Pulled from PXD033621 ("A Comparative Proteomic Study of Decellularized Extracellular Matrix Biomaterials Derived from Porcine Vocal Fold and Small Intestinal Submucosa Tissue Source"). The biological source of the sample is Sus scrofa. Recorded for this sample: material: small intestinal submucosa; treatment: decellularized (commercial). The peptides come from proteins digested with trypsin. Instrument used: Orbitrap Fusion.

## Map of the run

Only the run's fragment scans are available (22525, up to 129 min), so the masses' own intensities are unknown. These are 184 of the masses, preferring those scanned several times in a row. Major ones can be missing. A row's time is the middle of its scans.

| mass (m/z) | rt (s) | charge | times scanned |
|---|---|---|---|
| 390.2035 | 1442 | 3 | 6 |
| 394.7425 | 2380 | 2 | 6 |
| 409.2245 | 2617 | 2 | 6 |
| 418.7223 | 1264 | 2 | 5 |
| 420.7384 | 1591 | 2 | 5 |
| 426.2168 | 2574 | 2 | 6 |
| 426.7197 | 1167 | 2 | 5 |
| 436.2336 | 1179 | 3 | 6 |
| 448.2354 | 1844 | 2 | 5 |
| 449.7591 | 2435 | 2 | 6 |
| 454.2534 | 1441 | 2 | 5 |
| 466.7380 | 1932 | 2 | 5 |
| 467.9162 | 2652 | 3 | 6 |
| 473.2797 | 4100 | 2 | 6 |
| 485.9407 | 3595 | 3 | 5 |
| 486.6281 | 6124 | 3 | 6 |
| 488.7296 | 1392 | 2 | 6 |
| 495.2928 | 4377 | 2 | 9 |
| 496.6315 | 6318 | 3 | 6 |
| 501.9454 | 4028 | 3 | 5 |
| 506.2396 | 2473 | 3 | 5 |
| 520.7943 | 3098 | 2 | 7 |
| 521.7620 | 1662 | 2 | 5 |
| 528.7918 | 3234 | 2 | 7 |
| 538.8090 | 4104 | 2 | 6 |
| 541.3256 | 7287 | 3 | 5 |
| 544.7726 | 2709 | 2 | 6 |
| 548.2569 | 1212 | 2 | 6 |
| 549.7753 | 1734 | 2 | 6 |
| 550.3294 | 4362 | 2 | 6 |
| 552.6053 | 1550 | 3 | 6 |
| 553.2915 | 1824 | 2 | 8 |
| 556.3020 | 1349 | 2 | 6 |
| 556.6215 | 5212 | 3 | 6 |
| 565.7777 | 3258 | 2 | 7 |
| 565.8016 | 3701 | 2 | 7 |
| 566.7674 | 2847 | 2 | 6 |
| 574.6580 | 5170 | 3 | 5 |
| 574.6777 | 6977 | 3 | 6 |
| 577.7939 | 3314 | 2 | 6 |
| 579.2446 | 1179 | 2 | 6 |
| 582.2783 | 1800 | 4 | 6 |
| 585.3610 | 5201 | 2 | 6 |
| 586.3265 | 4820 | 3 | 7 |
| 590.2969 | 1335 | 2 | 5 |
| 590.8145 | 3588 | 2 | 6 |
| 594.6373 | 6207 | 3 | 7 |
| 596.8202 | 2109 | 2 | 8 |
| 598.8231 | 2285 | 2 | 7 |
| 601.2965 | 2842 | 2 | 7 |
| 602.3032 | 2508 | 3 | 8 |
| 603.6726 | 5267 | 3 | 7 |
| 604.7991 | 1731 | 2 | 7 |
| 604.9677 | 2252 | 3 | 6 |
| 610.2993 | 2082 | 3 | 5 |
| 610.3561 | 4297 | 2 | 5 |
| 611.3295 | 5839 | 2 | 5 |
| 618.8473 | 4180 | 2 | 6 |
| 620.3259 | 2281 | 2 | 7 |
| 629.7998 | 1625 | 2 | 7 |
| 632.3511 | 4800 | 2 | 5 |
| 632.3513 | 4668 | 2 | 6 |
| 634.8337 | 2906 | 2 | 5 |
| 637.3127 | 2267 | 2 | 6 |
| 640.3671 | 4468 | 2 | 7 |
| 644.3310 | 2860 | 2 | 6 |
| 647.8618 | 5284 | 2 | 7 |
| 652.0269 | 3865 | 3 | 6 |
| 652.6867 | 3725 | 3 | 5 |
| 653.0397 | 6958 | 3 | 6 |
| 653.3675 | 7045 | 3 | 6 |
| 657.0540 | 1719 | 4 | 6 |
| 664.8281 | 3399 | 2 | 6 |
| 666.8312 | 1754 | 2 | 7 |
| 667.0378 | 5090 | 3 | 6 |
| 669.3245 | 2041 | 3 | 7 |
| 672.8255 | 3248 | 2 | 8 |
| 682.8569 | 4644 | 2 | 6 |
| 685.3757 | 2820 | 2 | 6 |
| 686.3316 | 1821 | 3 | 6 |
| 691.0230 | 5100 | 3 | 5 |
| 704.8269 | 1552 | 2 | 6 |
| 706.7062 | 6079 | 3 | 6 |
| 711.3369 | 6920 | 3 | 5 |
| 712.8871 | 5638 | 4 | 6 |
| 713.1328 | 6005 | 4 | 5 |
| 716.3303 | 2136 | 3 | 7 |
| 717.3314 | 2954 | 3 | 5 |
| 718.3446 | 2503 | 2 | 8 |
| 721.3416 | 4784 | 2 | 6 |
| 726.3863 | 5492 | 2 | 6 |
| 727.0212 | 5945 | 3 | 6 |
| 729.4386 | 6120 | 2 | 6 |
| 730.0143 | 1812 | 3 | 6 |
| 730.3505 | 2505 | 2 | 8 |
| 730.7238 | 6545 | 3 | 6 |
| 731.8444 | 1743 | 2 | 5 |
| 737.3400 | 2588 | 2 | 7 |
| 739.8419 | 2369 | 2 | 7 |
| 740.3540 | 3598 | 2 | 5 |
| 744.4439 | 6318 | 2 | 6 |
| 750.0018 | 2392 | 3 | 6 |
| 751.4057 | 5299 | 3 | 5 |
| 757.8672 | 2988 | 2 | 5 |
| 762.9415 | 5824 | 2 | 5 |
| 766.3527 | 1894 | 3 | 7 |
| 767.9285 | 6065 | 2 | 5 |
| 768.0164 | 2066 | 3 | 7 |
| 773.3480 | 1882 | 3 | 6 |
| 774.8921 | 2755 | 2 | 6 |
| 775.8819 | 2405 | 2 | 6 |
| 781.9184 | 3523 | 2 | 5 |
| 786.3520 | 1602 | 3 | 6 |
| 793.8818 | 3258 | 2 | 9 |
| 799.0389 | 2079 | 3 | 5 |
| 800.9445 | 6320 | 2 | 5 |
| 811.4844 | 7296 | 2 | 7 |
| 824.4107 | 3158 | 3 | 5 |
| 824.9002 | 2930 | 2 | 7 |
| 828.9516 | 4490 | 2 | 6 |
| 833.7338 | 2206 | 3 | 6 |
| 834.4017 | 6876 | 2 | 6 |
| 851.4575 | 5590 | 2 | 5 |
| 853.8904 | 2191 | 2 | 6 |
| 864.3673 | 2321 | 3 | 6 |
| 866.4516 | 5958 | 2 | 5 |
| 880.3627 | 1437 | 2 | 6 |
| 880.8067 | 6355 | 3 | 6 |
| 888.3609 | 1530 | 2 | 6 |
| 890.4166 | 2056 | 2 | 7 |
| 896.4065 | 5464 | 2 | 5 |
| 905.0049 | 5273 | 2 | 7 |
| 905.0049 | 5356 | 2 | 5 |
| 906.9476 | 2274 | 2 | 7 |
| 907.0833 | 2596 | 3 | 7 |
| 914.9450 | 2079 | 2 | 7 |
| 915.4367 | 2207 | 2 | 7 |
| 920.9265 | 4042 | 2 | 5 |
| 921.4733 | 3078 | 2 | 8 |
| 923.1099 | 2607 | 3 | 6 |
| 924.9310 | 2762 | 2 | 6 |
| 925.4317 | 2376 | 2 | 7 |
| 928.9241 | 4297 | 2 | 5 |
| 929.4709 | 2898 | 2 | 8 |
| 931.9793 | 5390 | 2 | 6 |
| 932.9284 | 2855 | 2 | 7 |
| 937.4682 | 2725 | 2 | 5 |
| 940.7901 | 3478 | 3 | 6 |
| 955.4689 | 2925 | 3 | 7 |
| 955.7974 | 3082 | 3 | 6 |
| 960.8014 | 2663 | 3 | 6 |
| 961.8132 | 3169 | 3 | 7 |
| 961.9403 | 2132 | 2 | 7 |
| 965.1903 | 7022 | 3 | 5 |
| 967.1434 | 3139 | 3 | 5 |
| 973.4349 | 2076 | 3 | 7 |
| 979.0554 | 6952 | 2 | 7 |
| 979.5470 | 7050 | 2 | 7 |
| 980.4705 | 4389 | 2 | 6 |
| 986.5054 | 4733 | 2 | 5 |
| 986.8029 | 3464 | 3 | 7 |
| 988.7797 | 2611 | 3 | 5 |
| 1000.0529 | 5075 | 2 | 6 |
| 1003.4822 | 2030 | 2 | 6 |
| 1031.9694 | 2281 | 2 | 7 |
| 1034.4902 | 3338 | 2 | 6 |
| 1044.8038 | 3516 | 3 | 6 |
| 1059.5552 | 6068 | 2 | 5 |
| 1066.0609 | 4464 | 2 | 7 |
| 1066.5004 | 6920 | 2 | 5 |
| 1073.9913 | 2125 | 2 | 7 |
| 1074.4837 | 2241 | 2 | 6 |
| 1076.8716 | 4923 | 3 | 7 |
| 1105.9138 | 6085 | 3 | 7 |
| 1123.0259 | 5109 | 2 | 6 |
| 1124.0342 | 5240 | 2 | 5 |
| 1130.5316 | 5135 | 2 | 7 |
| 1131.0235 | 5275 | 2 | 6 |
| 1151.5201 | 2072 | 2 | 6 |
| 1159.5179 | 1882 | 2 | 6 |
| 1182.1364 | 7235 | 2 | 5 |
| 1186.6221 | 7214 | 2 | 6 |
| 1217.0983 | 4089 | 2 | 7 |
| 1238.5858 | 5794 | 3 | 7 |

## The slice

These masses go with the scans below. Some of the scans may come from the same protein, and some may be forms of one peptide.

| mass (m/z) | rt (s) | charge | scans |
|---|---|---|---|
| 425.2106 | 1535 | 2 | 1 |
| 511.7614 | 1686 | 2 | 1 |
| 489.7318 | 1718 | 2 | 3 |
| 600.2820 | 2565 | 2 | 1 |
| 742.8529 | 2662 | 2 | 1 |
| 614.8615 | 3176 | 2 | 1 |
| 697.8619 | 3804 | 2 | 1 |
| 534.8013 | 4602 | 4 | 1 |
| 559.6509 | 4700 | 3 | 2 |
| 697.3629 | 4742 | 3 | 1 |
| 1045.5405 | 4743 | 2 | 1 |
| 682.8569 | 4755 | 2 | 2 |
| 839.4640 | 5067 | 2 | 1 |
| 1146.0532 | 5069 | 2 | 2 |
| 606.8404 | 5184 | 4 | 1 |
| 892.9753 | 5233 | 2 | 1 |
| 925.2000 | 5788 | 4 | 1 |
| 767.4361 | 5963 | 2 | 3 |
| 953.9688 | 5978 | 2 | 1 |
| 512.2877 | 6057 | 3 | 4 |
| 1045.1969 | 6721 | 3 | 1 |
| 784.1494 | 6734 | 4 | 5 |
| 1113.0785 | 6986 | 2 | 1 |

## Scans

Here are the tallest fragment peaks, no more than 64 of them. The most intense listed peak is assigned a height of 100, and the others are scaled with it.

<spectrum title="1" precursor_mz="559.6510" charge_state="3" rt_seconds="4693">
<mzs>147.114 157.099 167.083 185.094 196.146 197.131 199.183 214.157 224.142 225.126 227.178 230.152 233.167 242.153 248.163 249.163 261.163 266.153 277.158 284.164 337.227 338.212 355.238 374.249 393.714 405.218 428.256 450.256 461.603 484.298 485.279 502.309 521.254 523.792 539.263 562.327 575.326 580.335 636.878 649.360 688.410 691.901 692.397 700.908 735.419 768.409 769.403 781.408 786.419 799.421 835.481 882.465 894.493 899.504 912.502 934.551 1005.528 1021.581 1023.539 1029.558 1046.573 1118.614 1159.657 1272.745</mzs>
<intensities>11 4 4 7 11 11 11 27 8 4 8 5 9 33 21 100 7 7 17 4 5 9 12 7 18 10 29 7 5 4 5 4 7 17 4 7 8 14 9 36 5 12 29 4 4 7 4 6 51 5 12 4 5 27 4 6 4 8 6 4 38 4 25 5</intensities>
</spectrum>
Putative IDs:
1) YLQIIFLHSNSITK, almost certain, 99%
Protein: Asporin (ASPN, A0A8D1VZA0)
Marked peaks: y1 at 147.11, y2 at 248.16, y5 at 562.33, y6 at 649.36, y7 at 786.42, y7++ at 393.71, y8 at 899.50, y8++ at 450.26, y9 at 1046.57, y9++ at 523.79, y10 at 1159.66, y10++ at 580.34, y11 at 1272.75, y11++ at 636.88, y12++ at 700.91, b2 at 277.16, b3 at 405.22, y2-H2O at 230.15, y7-H2O at 768.41, y9-NH3 at 1029.56, y12-H2O++ at 691.90, y12-NH3++ at 692.40, a2 at 249.16, int. II-CO at 199.18, int. LQ-CO at 214.16, int. II at 227.18, int. IF-CO at 233.17, int. LQ at 242.15, int. IF at 261.16, int. LQI at 355.24, int. IIF at 374.25, int. QIIF at 502.31

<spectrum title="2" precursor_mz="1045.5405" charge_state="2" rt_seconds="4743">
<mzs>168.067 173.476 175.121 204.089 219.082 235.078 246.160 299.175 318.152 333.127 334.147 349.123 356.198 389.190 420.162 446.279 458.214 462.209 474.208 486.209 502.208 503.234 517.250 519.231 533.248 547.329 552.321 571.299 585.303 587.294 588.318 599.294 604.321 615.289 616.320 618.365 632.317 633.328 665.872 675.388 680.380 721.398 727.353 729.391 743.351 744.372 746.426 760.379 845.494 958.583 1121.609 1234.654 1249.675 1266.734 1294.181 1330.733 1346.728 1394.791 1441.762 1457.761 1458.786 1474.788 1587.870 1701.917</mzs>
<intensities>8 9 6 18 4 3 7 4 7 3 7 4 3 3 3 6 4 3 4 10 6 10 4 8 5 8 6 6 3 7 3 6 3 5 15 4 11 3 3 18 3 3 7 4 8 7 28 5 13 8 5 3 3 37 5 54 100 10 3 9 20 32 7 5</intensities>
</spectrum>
Putative IDs:
1) VAM(+15.99)ANIQPQM(+31.99)LVAGATSIAR, highly likely, 90%
Protein: Vinculin (VCL, P26234)
Marked peaks: y1 at 175.12, y2 at 246.16, y4 at 446.28, y5 at 547.33, y6 at 618.37, y7 at 675.39, y8 at 746.43, y9 at 845.49, y10 at 958.58, y11 at 1121.61, y12 at 1249.68, y13 at 1346.73, y14 at 1474.79, y15 at 1587.87, y16 at 1701.92, b3 at 318.15, b4 at 389.19, b5 at 503.23, b6 at 616.32, y14-NH3 at 1457.76, b5-NH3 at 486.21, b6-CH4SO at 552.32, b6-NH3 at 599.29, b7-CH4SO at 680.38, b7-NH3 at 727.35, int. AM(+15.99) at 219.08, int. ANI at 299.18, int. M(+15.99)AN at 333.13, int. NIQ at 356.20

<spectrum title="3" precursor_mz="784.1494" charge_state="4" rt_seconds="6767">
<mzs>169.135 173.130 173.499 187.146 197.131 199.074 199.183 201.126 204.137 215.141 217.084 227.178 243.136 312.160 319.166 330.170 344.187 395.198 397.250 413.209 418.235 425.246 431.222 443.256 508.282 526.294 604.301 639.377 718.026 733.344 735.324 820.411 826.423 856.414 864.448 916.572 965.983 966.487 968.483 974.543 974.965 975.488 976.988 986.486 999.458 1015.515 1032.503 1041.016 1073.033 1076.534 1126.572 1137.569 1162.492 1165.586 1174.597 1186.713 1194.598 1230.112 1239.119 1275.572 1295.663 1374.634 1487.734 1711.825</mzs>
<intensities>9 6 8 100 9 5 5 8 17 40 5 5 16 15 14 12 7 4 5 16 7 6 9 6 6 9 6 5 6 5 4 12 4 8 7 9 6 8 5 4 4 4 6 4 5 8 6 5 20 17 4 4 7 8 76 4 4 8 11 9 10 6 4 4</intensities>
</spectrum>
Putative IDs:
1) TIESILEPVAQQISHLVIM(+15.99)H(+15.99)EEGEVDGK, more likely than not, 70%
Protein: Vinculin (VCL, P26234), if the peptide is right
Marked peaks: y2 at 204.14, y3 at 319.17, y4 at 418.24, y6 at 604.30, y7 at 733.34, y10 at 1162.49, y11 at 1275.57, y12 at 1374.63, y13 at 1487.73, y15 at 1711.83, y15++ at 856.41, y17++ at 976.99, y18++ at 1041.02, y19++ at 1076.53, y19+++ at 718.03, y21++ at 1174.60, y22++ at 1239.12, y22+++ at 826.42, y23++ at 1295.66, b2 at 215.14, b3 at 344.19, b4 at 431.22, y18-NH3++ at 1032.50, y21-H2O++ at 1165.59, y22-H2O++ at 1230.11, b2-H2O at 197.13, b4-H2O at 413.21, b5-H2O at 526.29, b6-H2O at 639.38, a2 at 187.15, int. SI-CO at 173.13, int. ES-H2O at 199.07, int. IL-CO at 199.18, int. SI at 201.13, int. ES at 217.08, int. IL at 227.18, int. IE at 243.14, int. IES-H2O at 312.16, int. IES at 330.17, int. IESI at 443.26

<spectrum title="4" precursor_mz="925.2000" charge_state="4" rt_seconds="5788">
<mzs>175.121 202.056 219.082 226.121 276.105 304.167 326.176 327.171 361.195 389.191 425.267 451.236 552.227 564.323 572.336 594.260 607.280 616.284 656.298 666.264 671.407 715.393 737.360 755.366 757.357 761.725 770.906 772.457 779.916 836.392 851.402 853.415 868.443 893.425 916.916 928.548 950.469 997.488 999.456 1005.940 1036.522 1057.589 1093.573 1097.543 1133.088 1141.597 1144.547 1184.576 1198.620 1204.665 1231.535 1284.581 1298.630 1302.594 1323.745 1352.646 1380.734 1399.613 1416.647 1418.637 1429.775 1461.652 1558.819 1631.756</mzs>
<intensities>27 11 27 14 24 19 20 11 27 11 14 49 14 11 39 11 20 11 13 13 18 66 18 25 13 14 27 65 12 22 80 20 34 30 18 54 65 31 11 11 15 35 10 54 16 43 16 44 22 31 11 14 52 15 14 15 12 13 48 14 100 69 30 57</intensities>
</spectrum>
Putative IDs:
1) GM(+31.99)NALHVLEM(+15.99)SANPLDNNGIEPGAFEGVTVFHIR, more likely than not, 80%
Protein: Asporin (ASPN, A0A8D1VZA0), if the peptide is right
Marked peaks: y1 at 175.12, y3 at 425.27, y4 at 572.34, y5 at 671.41, y6 at 772.46, y8 at 928.55, y9 at 1057.59, y10 at 1204.67, y13 at 1429.78, y13++ at 715.39, y14 at 1558.82, y14++ at 779.92, y19++ at 1036.52, y21++ at 1141.60, y22++ at 1198.62, b6 at 656.30, b7 at 755.37, b8 at 868.44, b9 at 997.49, b11++ at 616.28, b12 at 1302.59, b13 at 1416.65, b14++ at 757.36, y14-H2O++ at 770.91, y21-NH3++ at 1133.09, b11-H2O++ at 607.28, b12-H2O at 1284.58, b13-CH4SO at 1352.65, b13-NH3 at 1399.61, int. PGA at 226.12, int. PLD at 326.18

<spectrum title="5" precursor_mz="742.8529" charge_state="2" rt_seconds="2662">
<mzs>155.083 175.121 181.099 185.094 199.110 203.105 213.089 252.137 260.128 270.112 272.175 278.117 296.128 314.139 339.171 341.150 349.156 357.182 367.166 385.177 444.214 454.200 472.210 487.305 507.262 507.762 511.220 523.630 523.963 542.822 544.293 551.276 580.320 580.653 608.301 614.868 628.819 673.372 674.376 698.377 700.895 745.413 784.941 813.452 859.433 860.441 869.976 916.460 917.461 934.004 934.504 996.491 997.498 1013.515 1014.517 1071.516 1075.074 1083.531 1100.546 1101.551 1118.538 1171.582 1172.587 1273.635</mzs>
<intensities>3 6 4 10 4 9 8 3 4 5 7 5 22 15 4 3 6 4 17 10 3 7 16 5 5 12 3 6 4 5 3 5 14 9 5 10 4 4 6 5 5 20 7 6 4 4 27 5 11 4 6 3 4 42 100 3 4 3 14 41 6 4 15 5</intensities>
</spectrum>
Putative IDs:
1) DPTASPGDAGEQAIR, almost certain, 99%
Protein: Vinculin (VCL, P26234)
Marked peaks: y1 at 175.12, y4 at 487.31, y6 at 673.37, y8 at 859.43, y9 at 916.46, y10 at 1013.52, y10++ at 507.26, y11 at 1100.55, y12 at 1171.58, b2 at 213.09, b3 at 314.14, b4 at 385.18, b5 at 472.21, y10-NH3 at 996.49, b3-H2O at 296.13, b4-H2O at 367.17, b5-H2O at 454.20, a2 at 185.09, a4 at 357.18, a5 at 444.21, int. TAS at 260.13, int. PGD at 270.11, int. PGDA at 341.15

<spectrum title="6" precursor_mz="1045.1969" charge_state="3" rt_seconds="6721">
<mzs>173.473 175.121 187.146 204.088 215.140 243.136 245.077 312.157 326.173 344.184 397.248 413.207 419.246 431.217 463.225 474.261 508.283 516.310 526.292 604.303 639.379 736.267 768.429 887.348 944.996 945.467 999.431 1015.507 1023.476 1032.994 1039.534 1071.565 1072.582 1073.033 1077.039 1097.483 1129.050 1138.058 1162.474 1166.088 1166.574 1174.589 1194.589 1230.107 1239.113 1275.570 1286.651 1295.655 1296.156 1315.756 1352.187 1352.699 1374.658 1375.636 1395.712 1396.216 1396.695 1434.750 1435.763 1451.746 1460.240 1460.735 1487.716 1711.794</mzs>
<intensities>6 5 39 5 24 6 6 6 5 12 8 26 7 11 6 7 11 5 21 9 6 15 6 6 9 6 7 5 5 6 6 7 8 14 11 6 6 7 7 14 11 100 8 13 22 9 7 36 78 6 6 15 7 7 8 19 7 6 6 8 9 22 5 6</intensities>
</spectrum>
Putative IDs:
1) TIESILEPVAQQISHLVIM(+31.99)HEEGEVDGK, about even, 40%
Protein: Vinculin (VCL, P26234), if the peptide is right
Marked peaks: y6 at 604.30, y10 at 1162.47, y11 at 1275.57, y13 at 1487.72, y15 at 1711.79, y21++ at 1174.59, y22++ at 1239.11, y23++ at 1295.66, y24++ at 1352.19, y25++ at 1395.71, y26++ at 1460.24, b2 at 215.14, b3 at 344.18, b4 at 431.22, y22-H2O++ at 1230.11, y23-H2O++ at 1286.65, b3-H2O at 326.17, b4-H2O at 413.21, b5-H2O at 526.29, b6-H2O at 639.38, a2 at 187.15, precursor-NH3+++ at 1039.53, int. IE at 243.14, y23++ M+1 at 1296.16, y24++ M+1 at 1352.70, y25++ M+1 at 1396.22, y26++ M+1 at 1460.74

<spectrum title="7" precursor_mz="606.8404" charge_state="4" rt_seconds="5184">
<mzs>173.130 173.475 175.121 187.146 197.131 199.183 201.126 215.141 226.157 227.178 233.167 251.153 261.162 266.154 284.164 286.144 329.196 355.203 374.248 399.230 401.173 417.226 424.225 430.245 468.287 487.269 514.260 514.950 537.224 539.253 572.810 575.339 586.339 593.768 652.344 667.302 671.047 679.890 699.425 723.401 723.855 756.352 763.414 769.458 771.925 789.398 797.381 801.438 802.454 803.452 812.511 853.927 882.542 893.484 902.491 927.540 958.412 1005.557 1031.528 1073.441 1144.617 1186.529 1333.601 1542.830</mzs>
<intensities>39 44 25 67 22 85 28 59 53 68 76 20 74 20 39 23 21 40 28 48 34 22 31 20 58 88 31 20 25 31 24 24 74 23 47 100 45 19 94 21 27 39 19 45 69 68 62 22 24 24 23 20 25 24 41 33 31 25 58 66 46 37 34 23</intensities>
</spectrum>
Putative IDs:
1) LTSIPKELPSTLLELHLDYNK, almost certain, 99%
Protein: Asporin (ASPN, A0A8D1VZA0)
Marked peaks: y2 at 261.16, y3 at 424.23, y4 at 539.25, y5 at 652.34, y6 at 789.40, y7 at 902.49, y8 at 1031.53, y9 at 1144.62, y9++ at 572.81, y12++ at 723.40, y13 at 1542.83, y13++ at 771.93, y13+++ at 514.95, y17++ at 1005.56, b2 at 215.14, b7 at 769.46, b8 at 882.54, y13-NH3++ at 763.41, b2-H2O at 197.13, b3-H2O at 284.16, b11-H2O++ at 575.34, a2 at 187.15, int. PST at 286.14, int. PKE at 355.20, int. TSIP at 399.23, int. IPKE at 468.29

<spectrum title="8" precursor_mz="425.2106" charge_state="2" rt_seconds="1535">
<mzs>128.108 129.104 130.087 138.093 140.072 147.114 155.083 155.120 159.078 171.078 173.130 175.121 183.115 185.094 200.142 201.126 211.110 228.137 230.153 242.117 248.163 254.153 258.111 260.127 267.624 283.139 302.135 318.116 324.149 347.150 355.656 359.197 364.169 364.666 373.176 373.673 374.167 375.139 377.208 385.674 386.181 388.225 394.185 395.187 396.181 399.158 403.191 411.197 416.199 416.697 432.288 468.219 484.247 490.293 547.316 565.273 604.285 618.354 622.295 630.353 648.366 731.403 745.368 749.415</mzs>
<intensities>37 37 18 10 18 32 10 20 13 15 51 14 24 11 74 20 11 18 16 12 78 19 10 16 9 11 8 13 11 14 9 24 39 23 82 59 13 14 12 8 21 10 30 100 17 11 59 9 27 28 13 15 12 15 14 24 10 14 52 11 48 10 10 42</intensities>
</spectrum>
Putative IDs:
1) NLGPGM(+31.99)TK, highly likely, 90%
Protein: Vinculin (VCL, P26234)
Marked peaks: y1 at 147.11, y2 at 248.16, y3 at 411.20, y4 at 468.22, y5 at 565.27, y5++ at 283.14, y6 at 622.30, b2 at 228.14, y1-H2O at 129.10, y1-NH3 at 130.09, y2-H2O at 230.15, y6-H2O at 604.29, b2-NH3 at 211.11, a2 at 200.14, int. PGM(+31.99) at 318.12, int. GPGM(+31.99) at 375.14

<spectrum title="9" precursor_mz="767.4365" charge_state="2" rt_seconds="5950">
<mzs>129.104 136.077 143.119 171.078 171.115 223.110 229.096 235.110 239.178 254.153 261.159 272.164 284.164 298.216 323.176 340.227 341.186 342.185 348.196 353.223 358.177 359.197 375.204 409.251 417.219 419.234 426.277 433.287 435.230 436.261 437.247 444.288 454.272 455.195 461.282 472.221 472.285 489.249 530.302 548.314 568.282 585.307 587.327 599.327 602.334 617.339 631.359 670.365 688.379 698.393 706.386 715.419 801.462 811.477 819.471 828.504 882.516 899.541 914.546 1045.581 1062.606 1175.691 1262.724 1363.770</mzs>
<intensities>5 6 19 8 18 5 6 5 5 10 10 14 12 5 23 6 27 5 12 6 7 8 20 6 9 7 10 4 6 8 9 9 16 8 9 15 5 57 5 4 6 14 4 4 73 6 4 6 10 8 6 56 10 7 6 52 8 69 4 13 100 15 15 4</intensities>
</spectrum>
Putative IDs:
1) GLTSLYALILNNNK, almost certain, 99%
Protein: Asporin (ASPN, A0A8D1VZA0)
Marked peaks: y2 at 261.16, y3 at 375.20, y4 at 489.25, y5 at 602.33, y6 at 715.42, y7 at 828.50, y8 at 899.54, y9 at 1062.61, y10 at 1175.69, y11 at 1262.72, y12 at 1363.77, b2 at 171.12, b3 at 272.16, b4 at 359.20, b5 at 472.29, b7 at 706.39, b8 at 819.47, y1-H2O at 129.10, y3-NH3 at 358.18, y4-NH3 at 472.22, y5-NH3 at 585.31, y6-NH3 at 698.39, y7-NH3 at 811.48, y8-NH3 at 882.52, y9-NH3 at 1045.58, b3-H2O at 254.15, b4-H2O at 341.19, b5-H2O at 454.27, b6-H2O at 617.34, b7-H2O at 688.38, b8-H2O at 801.46, b9-H2O at 914.55, a2 at 143.12, a5 at 444.29, int. NN at 229.10, int. YA at 235.11, int. ALI at 298.22, int. LYA at 348.20, int. SLYA at 435.23, int. LYAL at 461.28, imm(Y) at 136.08

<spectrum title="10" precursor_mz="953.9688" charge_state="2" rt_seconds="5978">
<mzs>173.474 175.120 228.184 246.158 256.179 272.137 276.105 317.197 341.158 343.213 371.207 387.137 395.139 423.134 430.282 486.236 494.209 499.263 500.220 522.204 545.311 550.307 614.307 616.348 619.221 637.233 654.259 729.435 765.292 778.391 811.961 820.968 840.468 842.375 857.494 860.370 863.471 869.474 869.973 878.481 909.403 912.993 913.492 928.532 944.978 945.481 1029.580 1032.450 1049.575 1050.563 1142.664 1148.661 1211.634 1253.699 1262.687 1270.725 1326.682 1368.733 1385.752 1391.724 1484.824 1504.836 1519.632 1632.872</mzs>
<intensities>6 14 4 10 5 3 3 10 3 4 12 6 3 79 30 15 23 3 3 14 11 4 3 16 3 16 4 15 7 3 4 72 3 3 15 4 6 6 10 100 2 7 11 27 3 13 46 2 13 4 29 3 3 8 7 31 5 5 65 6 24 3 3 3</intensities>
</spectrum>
Putative IDs:
1) C(+47.98)DRVDQLTAQLADLAAR, highly likely, 90%
Protein: Vinculin (VCL, P26234)
Marked peaks: y1 at 175.12, y2 at 246.16, y3 at 317.20, y4 at 430.28, y5 at 545.31, y6 at 616.35, y7 at 729.44, y8 at 857.49, y9 at 928.53, y10 at 1029.58, y11 at 1142.66, y12 at 1270.73, y13 at 1385.75, y14 at 1484.82, y15++ at 820.97, y16++ at 878.48, b3 at 423.13, b4 at 522.20, b5 at 637.23, b6 at 765.29, y8-NH3 at 840.47, y12-NH3 at 1253.70, y13-NH3 at 1368.73, y15-H2O++ at 811.96, y16-H2O++ at 869.47, y16-NH3++ at 869.97, b5-H2O at 619.22, b7-H2O at 860.37, b9-H2O at 1032.45, a3 at 395.14, a4 at 494.21, precursor-H2O++ at 944.98, int. RV-CO at 228.18, int. RV at 256.18, int. DR at 272.14, int. DRV at 371.21, int. DRVD at 486.24

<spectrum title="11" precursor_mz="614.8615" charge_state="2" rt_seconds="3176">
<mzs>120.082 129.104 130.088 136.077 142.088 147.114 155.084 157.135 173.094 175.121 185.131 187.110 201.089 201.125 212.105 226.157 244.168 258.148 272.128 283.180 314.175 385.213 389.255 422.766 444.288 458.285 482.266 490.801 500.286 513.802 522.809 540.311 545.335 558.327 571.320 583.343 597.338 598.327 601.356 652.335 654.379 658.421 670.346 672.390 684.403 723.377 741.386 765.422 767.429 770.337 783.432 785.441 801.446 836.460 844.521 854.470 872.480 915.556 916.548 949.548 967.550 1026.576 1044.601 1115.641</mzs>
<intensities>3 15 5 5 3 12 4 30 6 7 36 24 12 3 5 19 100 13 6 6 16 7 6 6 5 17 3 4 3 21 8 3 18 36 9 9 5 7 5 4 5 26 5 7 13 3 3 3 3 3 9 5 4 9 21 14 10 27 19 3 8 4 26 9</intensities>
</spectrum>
Putative IDs:
1) IAEAK(+58.01)LTSIPK, more likely than not, 75%
Protein: Asporin (ASPN, A0A8D1VZA0), if the peptide is right
Marked peaks: y1 at 147.11, y2 at 244.17, y4 at 444.29, y5 at 545.34, y6 at 658.42, y7 at 844.52, y7++ at 422.77, y8 at 915.56, y8++ at 458.29, y9 at 1044.60, y9++ at 522.81, y10 at 1115.64, y10++ at 558.33, b2 at 185.13, b3 at 314.18, b4 at 385.21, b5 at 571.32, b6 at 684.40, b7 at 785.44, b8 at 872.48, y1-H2O at 129.10, y1-NH3 at 130.09, y2-H2O at 226.16, y9-H2O++ at 513.80, b7-H2O at 767.43, b8-H2O at 854.47, b9-H2O at 967.55, a2 at 157.14, int. AE-CO at 173.09, int. AE at 201.09, int. SI at 201.13, int. AK(+58.01) at 258.15, int. AEA at 272.13

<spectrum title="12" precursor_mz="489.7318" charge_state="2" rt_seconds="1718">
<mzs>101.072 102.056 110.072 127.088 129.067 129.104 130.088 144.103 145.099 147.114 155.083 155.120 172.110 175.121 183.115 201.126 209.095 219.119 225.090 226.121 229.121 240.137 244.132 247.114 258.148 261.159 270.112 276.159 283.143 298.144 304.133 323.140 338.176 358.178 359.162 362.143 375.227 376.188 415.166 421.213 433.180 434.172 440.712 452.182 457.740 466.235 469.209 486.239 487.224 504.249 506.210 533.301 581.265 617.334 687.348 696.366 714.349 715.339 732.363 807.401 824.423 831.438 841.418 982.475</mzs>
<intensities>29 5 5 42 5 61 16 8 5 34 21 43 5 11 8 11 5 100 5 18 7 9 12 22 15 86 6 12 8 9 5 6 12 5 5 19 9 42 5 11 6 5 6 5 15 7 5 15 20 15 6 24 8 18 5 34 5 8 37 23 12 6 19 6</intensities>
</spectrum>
Putative IDs:
1) M(+15.99)VDLQN(+0.98)NK, highly likely, 95%
Protein: Asporin (ASPN, A0A8D1VZA0)
Marked peaks: y1 at 147.11, y2 at 261.16, y3 at 376.19, y4 at 504.25, y5 at 617.33, y6 at 732.36, y7 at 831.44, b2 at 247.11, b3 at 362.14, y1-H2O at 129.10, y1-NH3 at 130.09, y2-NH3 at 244.13, y3-H2O at 358.18, y3-NH3 at 359.16, y4-H2O at 486.24, y4-NH3 at 487.22, y6-H2O at 714.35, y6-NH3 at 715.34, b2-CH4SO at 183.12, b3-CH4SO at 298.14, a2 at 219.12, precursor-CH4SO++ at 457.74, int. DL-CO at 201.13, int. DL at 229.12, imm(Q) at 101.07

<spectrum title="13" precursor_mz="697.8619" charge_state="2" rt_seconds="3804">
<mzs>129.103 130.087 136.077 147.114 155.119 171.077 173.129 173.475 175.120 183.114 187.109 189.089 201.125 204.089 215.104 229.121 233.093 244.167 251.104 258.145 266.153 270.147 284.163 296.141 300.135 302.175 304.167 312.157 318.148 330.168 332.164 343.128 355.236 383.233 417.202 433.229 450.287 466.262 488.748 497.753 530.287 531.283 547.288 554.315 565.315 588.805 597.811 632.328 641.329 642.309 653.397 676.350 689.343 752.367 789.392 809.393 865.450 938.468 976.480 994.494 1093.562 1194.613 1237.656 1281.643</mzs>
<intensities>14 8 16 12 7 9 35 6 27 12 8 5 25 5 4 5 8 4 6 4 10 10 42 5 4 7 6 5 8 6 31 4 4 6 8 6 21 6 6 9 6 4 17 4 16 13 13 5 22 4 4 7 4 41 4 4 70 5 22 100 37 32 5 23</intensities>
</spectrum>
Putative IDs: no reliable match

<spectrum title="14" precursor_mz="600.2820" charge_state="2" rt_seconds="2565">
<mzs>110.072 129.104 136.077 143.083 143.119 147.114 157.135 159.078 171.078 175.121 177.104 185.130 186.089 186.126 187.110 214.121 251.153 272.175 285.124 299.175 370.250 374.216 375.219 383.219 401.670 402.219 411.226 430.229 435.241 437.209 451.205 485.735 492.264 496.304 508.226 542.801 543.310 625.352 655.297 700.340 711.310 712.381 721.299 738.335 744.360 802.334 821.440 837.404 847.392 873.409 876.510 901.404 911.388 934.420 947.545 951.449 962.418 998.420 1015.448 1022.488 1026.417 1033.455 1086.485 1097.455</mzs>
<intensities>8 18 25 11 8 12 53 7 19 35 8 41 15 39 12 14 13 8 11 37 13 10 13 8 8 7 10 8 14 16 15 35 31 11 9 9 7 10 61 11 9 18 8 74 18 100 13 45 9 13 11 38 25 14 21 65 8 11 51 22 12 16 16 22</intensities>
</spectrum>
Putative IDs:
1) LANVM(+15.99)M(+31.99)GPYR, highly likely, 90%
Protein: Vinculin (VCL, P26234)
Marked peaks: y1 at 175.12, y3 at 435.24, y4 at 492.26, y5 at 655.30, y6 at 802.33, y6++ at 401.67, y7 at 901.40, y7++ at 451.21, y8 at 1015.45, y8++ at 508.23, y9 at 1086.49, b2 at 185.13, b3 at 299.18, y6-CH4SO at 738.34, y7-CH4SO at 837.40, y8-CH4SO at 951.45, y8-NH3 at 998.42, y9-CH4SO at 1022.49, a2 at 157.14, int. AN at 186.09, int. NV-CO at 186.13, int. NV at 214.12, imm(Y) at 136.08

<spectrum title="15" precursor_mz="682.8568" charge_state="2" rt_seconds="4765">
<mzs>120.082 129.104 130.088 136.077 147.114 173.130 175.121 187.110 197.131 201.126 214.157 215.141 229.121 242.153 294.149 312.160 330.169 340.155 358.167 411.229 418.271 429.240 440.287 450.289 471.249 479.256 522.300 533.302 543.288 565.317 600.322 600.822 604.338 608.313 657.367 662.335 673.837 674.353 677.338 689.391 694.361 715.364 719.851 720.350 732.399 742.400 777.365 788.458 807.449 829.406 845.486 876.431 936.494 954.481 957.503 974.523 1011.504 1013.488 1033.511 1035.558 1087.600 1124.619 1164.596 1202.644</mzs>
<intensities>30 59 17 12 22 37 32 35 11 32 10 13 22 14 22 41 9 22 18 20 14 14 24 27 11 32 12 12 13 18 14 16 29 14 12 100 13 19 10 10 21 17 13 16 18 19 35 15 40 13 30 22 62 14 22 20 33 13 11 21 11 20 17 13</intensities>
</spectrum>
Putative IDs:
1) (+27.99)-ISTVELEDFKR, about even, 55%
2) IST(+27.99)VELEDFKR, less likely, 20%
3) IS(+27.99)TVELEDFKR, less likely, 10%
The doubt is over which residue is modified.
Protein: Asporin (ASPN, A0A8D1VZA0)
Marked peaks, taking the likeliest candidate: y1 at 175.12, y3 at 450.29, y4 at 565.32, y5 at 694.36, y6 at 807.45, y7 at 936.49, y8 at 1035.56, b2 at 229.12, b3 at 330.17, b4 at 429.24, y5-NH3 at 677.34, b3-H2O at 312.16, b4-H2O at 411.23, a2 at 201.13, precursor-NH3++ at 674.35, int. LED-H2O at 340.16, int. LED at 358.17, int. VELE at 471.25, imm(F) at 120.08

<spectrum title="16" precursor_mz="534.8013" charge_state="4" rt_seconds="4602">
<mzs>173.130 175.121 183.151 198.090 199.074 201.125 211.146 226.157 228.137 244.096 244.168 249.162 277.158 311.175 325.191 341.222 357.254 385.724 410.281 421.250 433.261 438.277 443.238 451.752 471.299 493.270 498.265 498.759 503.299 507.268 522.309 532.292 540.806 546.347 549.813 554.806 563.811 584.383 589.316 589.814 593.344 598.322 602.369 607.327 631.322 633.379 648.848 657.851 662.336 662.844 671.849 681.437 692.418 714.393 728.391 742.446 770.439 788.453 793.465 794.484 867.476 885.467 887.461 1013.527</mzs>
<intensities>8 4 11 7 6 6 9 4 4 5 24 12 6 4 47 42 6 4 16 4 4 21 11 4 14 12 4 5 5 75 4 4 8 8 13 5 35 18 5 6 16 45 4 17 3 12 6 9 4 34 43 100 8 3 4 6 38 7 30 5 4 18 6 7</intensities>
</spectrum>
Putative IDs:
1) RLYLSHN(+0.98)QLSEIPLNLPK, almost certain, 99%
Protein: Asporin (ASPN, A0A8D1VZA0)
Marked peaks: y2 at 244.17, y3 at 357.25, y4 at 471.30, y5 at 584.38, y6 at 681.44, y6++ at 341.22, b3 at 433.26, b4 at 546.35, b5 at 633.38, b6 at 770.44, b6++ at 385.72, b7 at 885.47, b7++ at 443.24, b8 at 1013.53, b8++ at 507.27, b9++ at 563.81, b10++ at 607.33, b11++ at 671.85, b12++ at 728.39, y2-H2O at 226.16, b8-H2O++ at 498.27, b8-NH3++ at 498.76, b9-H2O++ at 554.81, b10-H2O++ at 598.32, b11-H2O++ at 662.84, a6 at 742.45, int. LS-CO at 173.13, int. IP-CO at 183.15, int. LS at 201.13, int. IP at 211.15, int. LN at 228.14, int. N(+0.98)Q at 244.10, int. LY-CO at 249.16, int. LY at 277.16, int. PLN at 325.19, int. IPLN at 438.28

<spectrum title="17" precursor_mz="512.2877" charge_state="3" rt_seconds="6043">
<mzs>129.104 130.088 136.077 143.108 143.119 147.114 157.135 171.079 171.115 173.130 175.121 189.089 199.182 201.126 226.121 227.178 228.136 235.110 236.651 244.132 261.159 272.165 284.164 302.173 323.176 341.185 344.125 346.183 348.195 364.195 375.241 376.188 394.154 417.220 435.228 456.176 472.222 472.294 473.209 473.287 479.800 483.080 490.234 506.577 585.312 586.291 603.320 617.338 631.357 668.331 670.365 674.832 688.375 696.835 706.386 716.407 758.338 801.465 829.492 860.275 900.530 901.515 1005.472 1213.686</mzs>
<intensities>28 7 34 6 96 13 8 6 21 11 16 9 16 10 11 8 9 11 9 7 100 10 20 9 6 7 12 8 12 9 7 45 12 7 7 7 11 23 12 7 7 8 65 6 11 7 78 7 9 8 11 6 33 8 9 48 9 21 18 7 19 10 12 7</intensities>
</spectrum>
Against scan 9, this peptide measures about 0.98 Da heavier. Recurring here: scan 9's b2, b3, b7 and y2. Moved by the same mass: that scan's y3 to 376.19, y4 to 490.23, y5 to 603.32, y6 to 716.41, y7 to 829.49.
Putative IDs:
1) GLTSLYALILNN(+0.98)NK, highly likely, 95%
Protein: Asporin (ASPN, A0A8D1VZA0)
Marked peaks: y1 at 147.11, y2 at 261.16, y3 at 376.19, y4 at 490.23, y5 at 603.32, y6 at 716.41, y7 at 829.49, y8 at 900.53, b2 at 171.12, b3 at 272.17, b7 at 706.39, y1-H2O at 129.10, y1-NH3 at 130.09, y2-NH3 at 244.13, y4-H2O at 472.22, y4-NH3 at 473.21, y5-NH3 at 586.29, b4-H2O at 341.19, b6-H2O at 617.34, b7-H2O at 688.38, b8-H2O at 801.47, a2 at 143.12, int. TS-H2O at 171.08, int. SL-CO at 173.13, int. TS at 189.09, int. LI-CO at 199.18, int. SL at 201.13, int. LI at 227.18, int. LN at 228.14, int. YA at 235.11, int. NN(+0.98)N at 344.13, int. SLY-H2O at 346.18, int. LYA at 348.20, int. SLY at 364.20, int. SLYA at 435.23, imm(Y) at 136.08

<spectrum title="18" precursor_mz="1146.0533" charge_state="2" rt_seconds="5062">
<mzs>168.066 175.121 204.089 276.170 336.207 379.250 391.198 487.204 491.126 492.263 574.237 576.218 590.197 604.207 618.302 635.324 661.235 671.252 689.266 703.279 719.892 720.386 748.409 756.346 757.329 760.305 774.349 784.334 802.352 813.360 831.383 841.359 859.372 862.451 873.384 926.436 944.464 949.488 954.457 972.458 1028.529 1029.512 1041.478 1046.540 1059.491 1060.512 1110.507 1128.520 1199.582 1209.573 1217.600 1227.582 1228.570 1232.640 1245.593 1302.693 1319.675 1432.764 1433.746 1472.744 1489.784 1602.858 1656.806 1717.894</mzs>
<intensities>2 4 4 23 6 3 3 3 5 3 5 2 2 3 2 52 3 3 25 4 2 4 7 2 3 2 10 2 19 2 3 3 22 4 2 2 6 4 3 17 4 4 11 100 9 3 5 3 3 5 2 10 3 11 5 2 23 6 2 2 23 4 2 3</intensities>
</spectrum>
Putative IDs:
1) VVHC(+47.98)SDLGLSSVPSNIPFDTR, highly likely, 90%
Protein: Asporin (ASPN, A0A8D1VZA0)
Marked peaks: y1 at 175.12, y2 at 276.17, y3 at 391.20, y5 at 635.32, y6 at 748.41, y7 at 862.45, y8 at 949.49, y9 at 1046.54, y11 at 1232.64, y12 at 1319.68, y13 at 1432.76, y14 at 1489.78, y15 at 1602.86, y16 at 1717.89, b3 at 336.21, b4 at 487.20, b5 at 574.24, b6 at 689.27, b7 at 802.35, b8 at 859.37, b9 at 972.46, b10 at 1059.49, b12 at 1245.59, b16 at 1656.81, y5-NH3 at 618.30, y9-H2O at 1028.53, y9-NH3 at 1029.51, y14-NH3 at 1472.74, b6-H2O at 671.25, b7-H2O at 784.33, b8-H2O at 841.36, b10-H2O at 1041.48, b11-H2O at 1128.52, b12-H2O at 1227.58, a8 at 831.38, a9 at 944.46, a12 at 1217.60, int. HC(+47.98)SD at 491.13

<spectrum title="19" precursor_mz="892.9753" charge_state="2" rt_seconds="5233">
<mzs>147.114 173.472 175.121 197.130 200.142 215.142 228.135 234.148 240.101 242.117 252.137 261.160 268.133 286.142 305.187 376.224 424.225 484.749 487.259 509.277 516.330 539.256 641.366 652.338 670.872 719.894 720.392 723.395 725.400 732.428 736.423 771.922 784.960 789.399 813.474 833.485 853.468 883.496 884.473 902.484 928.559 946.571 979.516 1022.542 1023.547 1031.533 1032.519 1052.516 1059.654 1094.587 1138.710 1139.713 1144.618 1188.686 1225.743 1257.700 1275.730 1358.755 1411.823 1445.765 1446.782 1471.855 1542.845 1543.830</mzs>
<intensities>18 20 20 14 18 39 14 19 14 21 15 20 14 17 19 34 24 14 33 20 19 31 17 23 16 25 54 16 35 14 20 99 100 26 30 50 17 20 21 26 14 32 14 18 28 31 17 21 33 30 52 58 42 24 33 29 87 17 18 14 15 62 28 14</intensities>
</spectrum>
Compared with scan 7, the neutral mass is about 639.40 Da lighter. Shared peaks include scan 7's y5, y6, y7, y8, y9, y12++, y13 and y13++.
Putative IDs:
1) ELPSTLLELHLDYNK, almost certain, 99%
Protein: Asporin (ASPN, A0A8D1VZA0)
Marked peaks: y1 at 147.11, y2 at 261.16, y3 at 424.23, y4 at 539.26, y5 at 652.34, y6 at 789.40, y7 at 902.48, y8 at 1031.53, y9 at 1144.62, y10 at 1257.70, y11 at 1358.76, y12++ at 723.40, y13 at 1542.85, y13++ at 771.92, b6 at 641.37, b8 at 883.50, y11-H2O++ at 670.87, a2 at 215.14, precursor-NH3++ at 884.47, int. PST-H2O at 268.13, int. PST at 286.14

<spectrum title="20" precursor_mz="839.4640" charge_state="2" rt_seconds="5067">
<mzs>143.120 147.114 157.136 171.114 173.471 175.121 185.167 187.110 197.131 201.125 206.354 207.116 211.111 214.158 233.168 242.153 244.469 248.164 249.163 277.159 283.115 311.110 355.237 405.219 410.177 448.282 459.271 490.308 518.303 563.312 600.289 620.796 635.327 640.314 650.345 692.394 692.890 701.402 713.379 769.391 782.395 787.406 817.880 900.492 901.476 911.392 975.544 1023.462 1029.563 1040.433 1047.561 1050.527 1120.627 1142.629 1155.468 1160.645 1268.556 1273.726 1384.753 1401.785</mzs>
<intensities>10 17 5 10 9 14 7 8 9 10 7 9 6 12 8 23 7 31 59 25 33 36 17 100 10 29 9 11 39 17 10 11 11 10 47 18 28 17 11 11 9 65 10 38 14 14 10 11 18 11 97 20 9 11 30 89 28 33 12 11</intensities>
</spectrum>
Relative to scan 1, this peptide measures about 0.98 Da heavier. Shared peaks include scan 1's b2, b3, y1 and y2. Moved by the same mass: scan 1's y5 to 563.31, y6 to 650.35, y7 to 787.41, y8 to 900.49, y9 to 1047.56.
Putative IDs:
1) YLQIIFLHSN(+0.98)SITK, almost certain, 99%
Protein: Asporin (ASPN, A0A8D1VZA0)
Marked peaks: y1 at 147.11, y2 at 248.16, y4 at 448.28, y5 at 563.31, y6 at 650.35, y7 at 787.41, y8 at 900.49, y9 at 1047.56, y10 at 1160.65, y11 at 1273.73, y12 at 1401.79, y12++ at 701.40, b2 at 277.16, b3 at 405.22, b4 at 518.30, y7-H2O at 769.39, y10-H2O at 1142.63, y12-NH3 at 1384.75, y12-H2O++ at 692.39, y12-NH3++ at 692.89, a2 at 249.16, a4 at 490.31, int. SI at 201.13, int. LQ-CO at 214.16, int. LQ at 242.15, int. LQI at 355.24

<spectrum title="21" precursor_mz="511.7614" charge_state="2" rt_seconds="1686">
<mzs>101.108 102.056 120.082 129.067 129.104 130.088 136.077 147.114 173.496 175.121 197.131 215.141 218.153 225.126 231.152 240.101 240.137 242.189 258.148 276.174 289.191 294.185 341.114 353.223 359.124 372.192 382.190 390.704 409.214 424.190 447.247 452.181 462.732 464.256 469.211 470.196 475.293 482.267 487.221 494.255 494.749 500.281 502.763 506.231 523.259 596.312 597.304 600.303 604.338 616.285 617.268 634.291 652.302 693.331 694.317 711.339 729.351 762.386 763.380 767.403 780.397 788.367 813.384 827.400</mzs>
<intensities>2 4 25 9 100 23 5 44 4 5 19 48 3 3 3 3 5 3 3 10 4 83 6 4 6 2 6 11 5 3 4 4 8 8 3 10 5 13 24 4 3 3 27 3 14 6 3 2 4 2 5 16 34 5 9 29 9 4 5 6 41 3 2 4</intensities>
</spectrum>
Putative IDs:
1) EIKENDFK, almost certain, 99%
Protein: Asporin (ASPN, A0A8D1VZA0)
Marked peaks: y1 at 147.11, y2 at 294.19, y3 at 409.21, y4 at 523.26, y5 at 652.30, y6 at 780.40, y6++ at 390.70, y7++ at 447.25, b4 at 500.28, b6 at 729.35, y1-H2O at 129.10, y1-NH3 at 130.09, y2-H2O at 276.17, y4-NH3 at 506.23, y5-H2O at 634.29, y6-H2O at 762.39, y6-NH3 at 763.38, y6-NH3++ at 382.19, b2-H2O at 225.13, b3-H2O at 353.22, b4-H2O at 482.27, b5-H2O at 596.31, b6-H2O at 711.34, a1 at 102.06, a2 at 215.14, precursor-H2O++ at 502.76, int. KE-H2O at 240.14, int. IK at 242.19, int. KE at 258.15, int. END-H2O at 341.11, int. END at 359.12, int. KEN at 372.19, int. KEND at 487.22, imm(K) at 101.11, imm(F) at 120.08
Likely interfering peptide: QQYESVAAK/2 at m/z 512.26, with y2 at 218.15, y3 at 289.19, y5 at 475.29, y6 at 604.34, y7 at 767.40

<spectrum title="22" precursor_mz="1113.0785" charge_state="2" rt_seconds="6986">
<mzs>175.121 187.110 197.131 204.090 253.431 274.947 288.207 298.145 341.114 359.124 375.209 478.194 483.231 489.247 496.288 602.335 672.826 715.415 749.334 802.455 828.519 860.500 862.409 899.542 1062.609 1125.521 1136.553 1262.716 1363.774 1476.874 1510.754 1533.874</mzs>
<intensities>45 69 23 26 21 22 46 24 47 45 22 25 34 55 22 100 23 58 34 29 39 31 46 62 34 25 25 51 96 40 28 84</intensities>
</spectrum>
Relative to scan 9, the neutral mass is about 691.28 Da heavier. Shared peaks include scan 9's y4, y5, y6, y7, y8, y9, y11 and y12. Moved by the same mass: scan 9's b2 to 862.41 (b7 here), b8 to 1510.75 (b13 here).
Putative IDs:
1) ENDFK(+58.01)GLTSLYALILNNNK, more likely than not, 75%
Protein: Asporin (ASPN, A0A8D1VZA0), if the peptide is right
Marked peaks: y3 at 375.21, y4 at 489.25, y5 at 602.34, y6 at 715.42, y7 at 828.52, y8 at 899.54, y9 at 1062.61, y11 at 1262.72, y12 at 1363.77, y13 at 1476.87, y14 at 1533.87, y15++ at 860.50, b3 at 359.12, b7 at 862.41, b13 at 1510.75, b3-H2O at 341.11

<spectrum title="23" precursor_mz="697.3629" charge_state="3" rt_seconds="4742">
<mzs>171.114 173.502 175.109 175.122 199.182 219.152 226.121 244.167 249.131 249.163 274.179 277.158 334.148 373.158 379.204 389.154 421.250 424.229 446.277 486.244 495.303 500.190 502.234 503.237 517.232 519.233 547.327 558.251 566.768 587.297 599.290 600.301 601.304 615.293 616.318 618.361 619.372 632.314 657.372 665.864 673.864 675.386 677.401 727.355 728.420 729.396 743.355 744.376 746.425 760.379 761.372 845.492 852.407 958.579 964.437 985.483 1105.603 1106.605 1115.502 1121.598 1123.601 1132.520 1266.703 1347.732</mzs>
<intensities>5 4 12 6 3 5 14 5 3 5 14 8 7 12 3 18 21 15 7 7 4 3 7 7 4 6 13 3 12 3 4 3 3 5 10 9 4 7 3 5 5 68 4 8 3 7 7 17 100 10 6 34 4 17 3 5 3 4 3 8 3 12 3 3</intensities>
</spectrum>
The same neutral mass as scan 2, in a different charge state and at about the same time. A modification may sit on another residue here, which would move the fragments between the two sites. Shared peaks include that scan's y1, y4, y5, y6, y7, y8, y9 and y10.
Putative IDs:
1) VAM(+31.99)ANIQPQM(+15.99)LVAGATSIAR, highly likely, 85%
Protein: Vinculin (VCL, P26234)
Marked peaks: y1 at 175.12, y4 at 446.28, y5 at 547.33, y6 at 618.36, y7 at 675.39, y8 at 746.43, y9 at 845.49, y10 at 958.58, y11 at 1105.60, y13++ at 665.86, b2 at 171.11, b3 at 334.15, b5 at 519.23, b6 at 632.31, b7 at 760.38, b9 at 985.48, b10 at 1132.52, y7-H2O at 657.37, y8-H2O at 728.42, y8-NH3 at 729.40, b6-NH3 at 615.29, b7-NH3 at 743.36, b10-NH3 at 1115.50, int. QP at 226.12, int. PQM(+15.99) at 373.16, int. PQM(+15.99)L at 486.24, y11 M+1 at 1106.61

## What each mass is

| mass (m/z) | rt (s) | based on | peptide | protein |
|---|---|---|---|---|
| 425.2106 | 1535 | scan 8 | NLGPGM(+31.99)TK | VCL |
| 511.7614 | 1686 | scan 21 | EIKENDFK | ASPN |
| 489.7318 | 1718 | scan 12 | M(+15.99)VDLQN(+0.98)NK | ASPN |
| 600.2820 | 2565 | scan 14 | LANVM(+15.99)M(+31.99)GPYR | VCL |
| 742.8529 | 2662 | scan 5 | DPTASPGDAGEQAIR | VCL |
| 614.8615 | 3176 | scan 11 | IAEAK(+58.01)LTSIPK (uncertain) | ASPN, if the peptide is right |
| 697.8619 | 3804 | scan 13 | unlabelled | - |
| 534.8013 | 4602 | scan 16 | RLYLSHN(+0.98)QLSEIPLNLPK | ASPN |
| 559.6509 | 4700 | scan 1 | YLQIIFLHSNSITK | ASPN |
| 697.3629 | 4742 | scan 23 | VAM(+31.99)ANIQPQM(+15.99)LVAGATSIAR | VCL |
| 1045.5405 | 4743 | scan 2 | VAM(+15.99)ANIQPQM(+31.99)LVAGATSIAR | VCL |
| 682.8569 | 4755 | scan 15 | (+27.99)-ISTVELEDFKR (site uncertain) | ASPN |
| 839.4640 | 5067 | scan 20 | YLQIIFLHSN(+0.98)SITK | ASPN |
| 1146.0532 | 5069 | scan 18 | VVHC(+47.98)SDLGLSSVPSNIPFDTR | ASPN |
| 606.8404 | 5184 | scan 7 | LTSIPKELPSTLLELHLDYNK | ASPN |
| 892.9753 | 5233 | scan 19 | ELPSTLLELHLDYNK | ASPN |
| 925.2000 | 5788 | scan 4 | GM(+31.99)NALHVLEM(+15.99)SANPLDNNGIEPGAFEGVTVFHIR (uncertain) | ASPN, if the peptide is right |
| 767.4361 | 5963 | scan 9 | GLTSLYALILNNNK | ASPN |
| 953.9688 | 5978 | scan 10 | C(+47.98)DRVDQLTAQLADLAAR | VCL |
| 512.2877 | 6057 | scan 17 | GLTSLYALILNN(+0.98)NK | ASPN |
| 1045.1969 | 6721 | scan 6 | TIESILEPVAQQISHLVIM(+31.99)HEEGEVDGK (only a guess) | VCL, if the peptide is right |
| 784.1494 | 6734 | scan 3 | TIESILEPVAQQISHLVIM(+15.99)H(+15.99)EEGEVDGK (uncertain) | VCL, if the peptide is right |
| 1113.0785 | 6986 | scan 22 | ENDFK(+58.01)GLTSLYALILNNNK (uncertain) | ASPN, if the peptide is right |

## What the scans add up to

- Scans 1, 7, 9, 12, 15, 16, 17, 18, 19, 20 and 21: 9 peptides of Asporin (ASPN, A0A8D1VZA0). These scans cover residues 75-103, 106-127, 144-161, 222-253 and 303-316 of its 370 residues. Scans 4, 11 and 22 may belong here too.
- Scans 2, 5, 8, 10, 14 and 23: 5 peptides of Vinculin (VCL, P26234). These scans cover residues 163-170, 287-301, 530-539, 546-562 and 740-759 of its 1135 residues. Scans 3 and 6 may belong here too.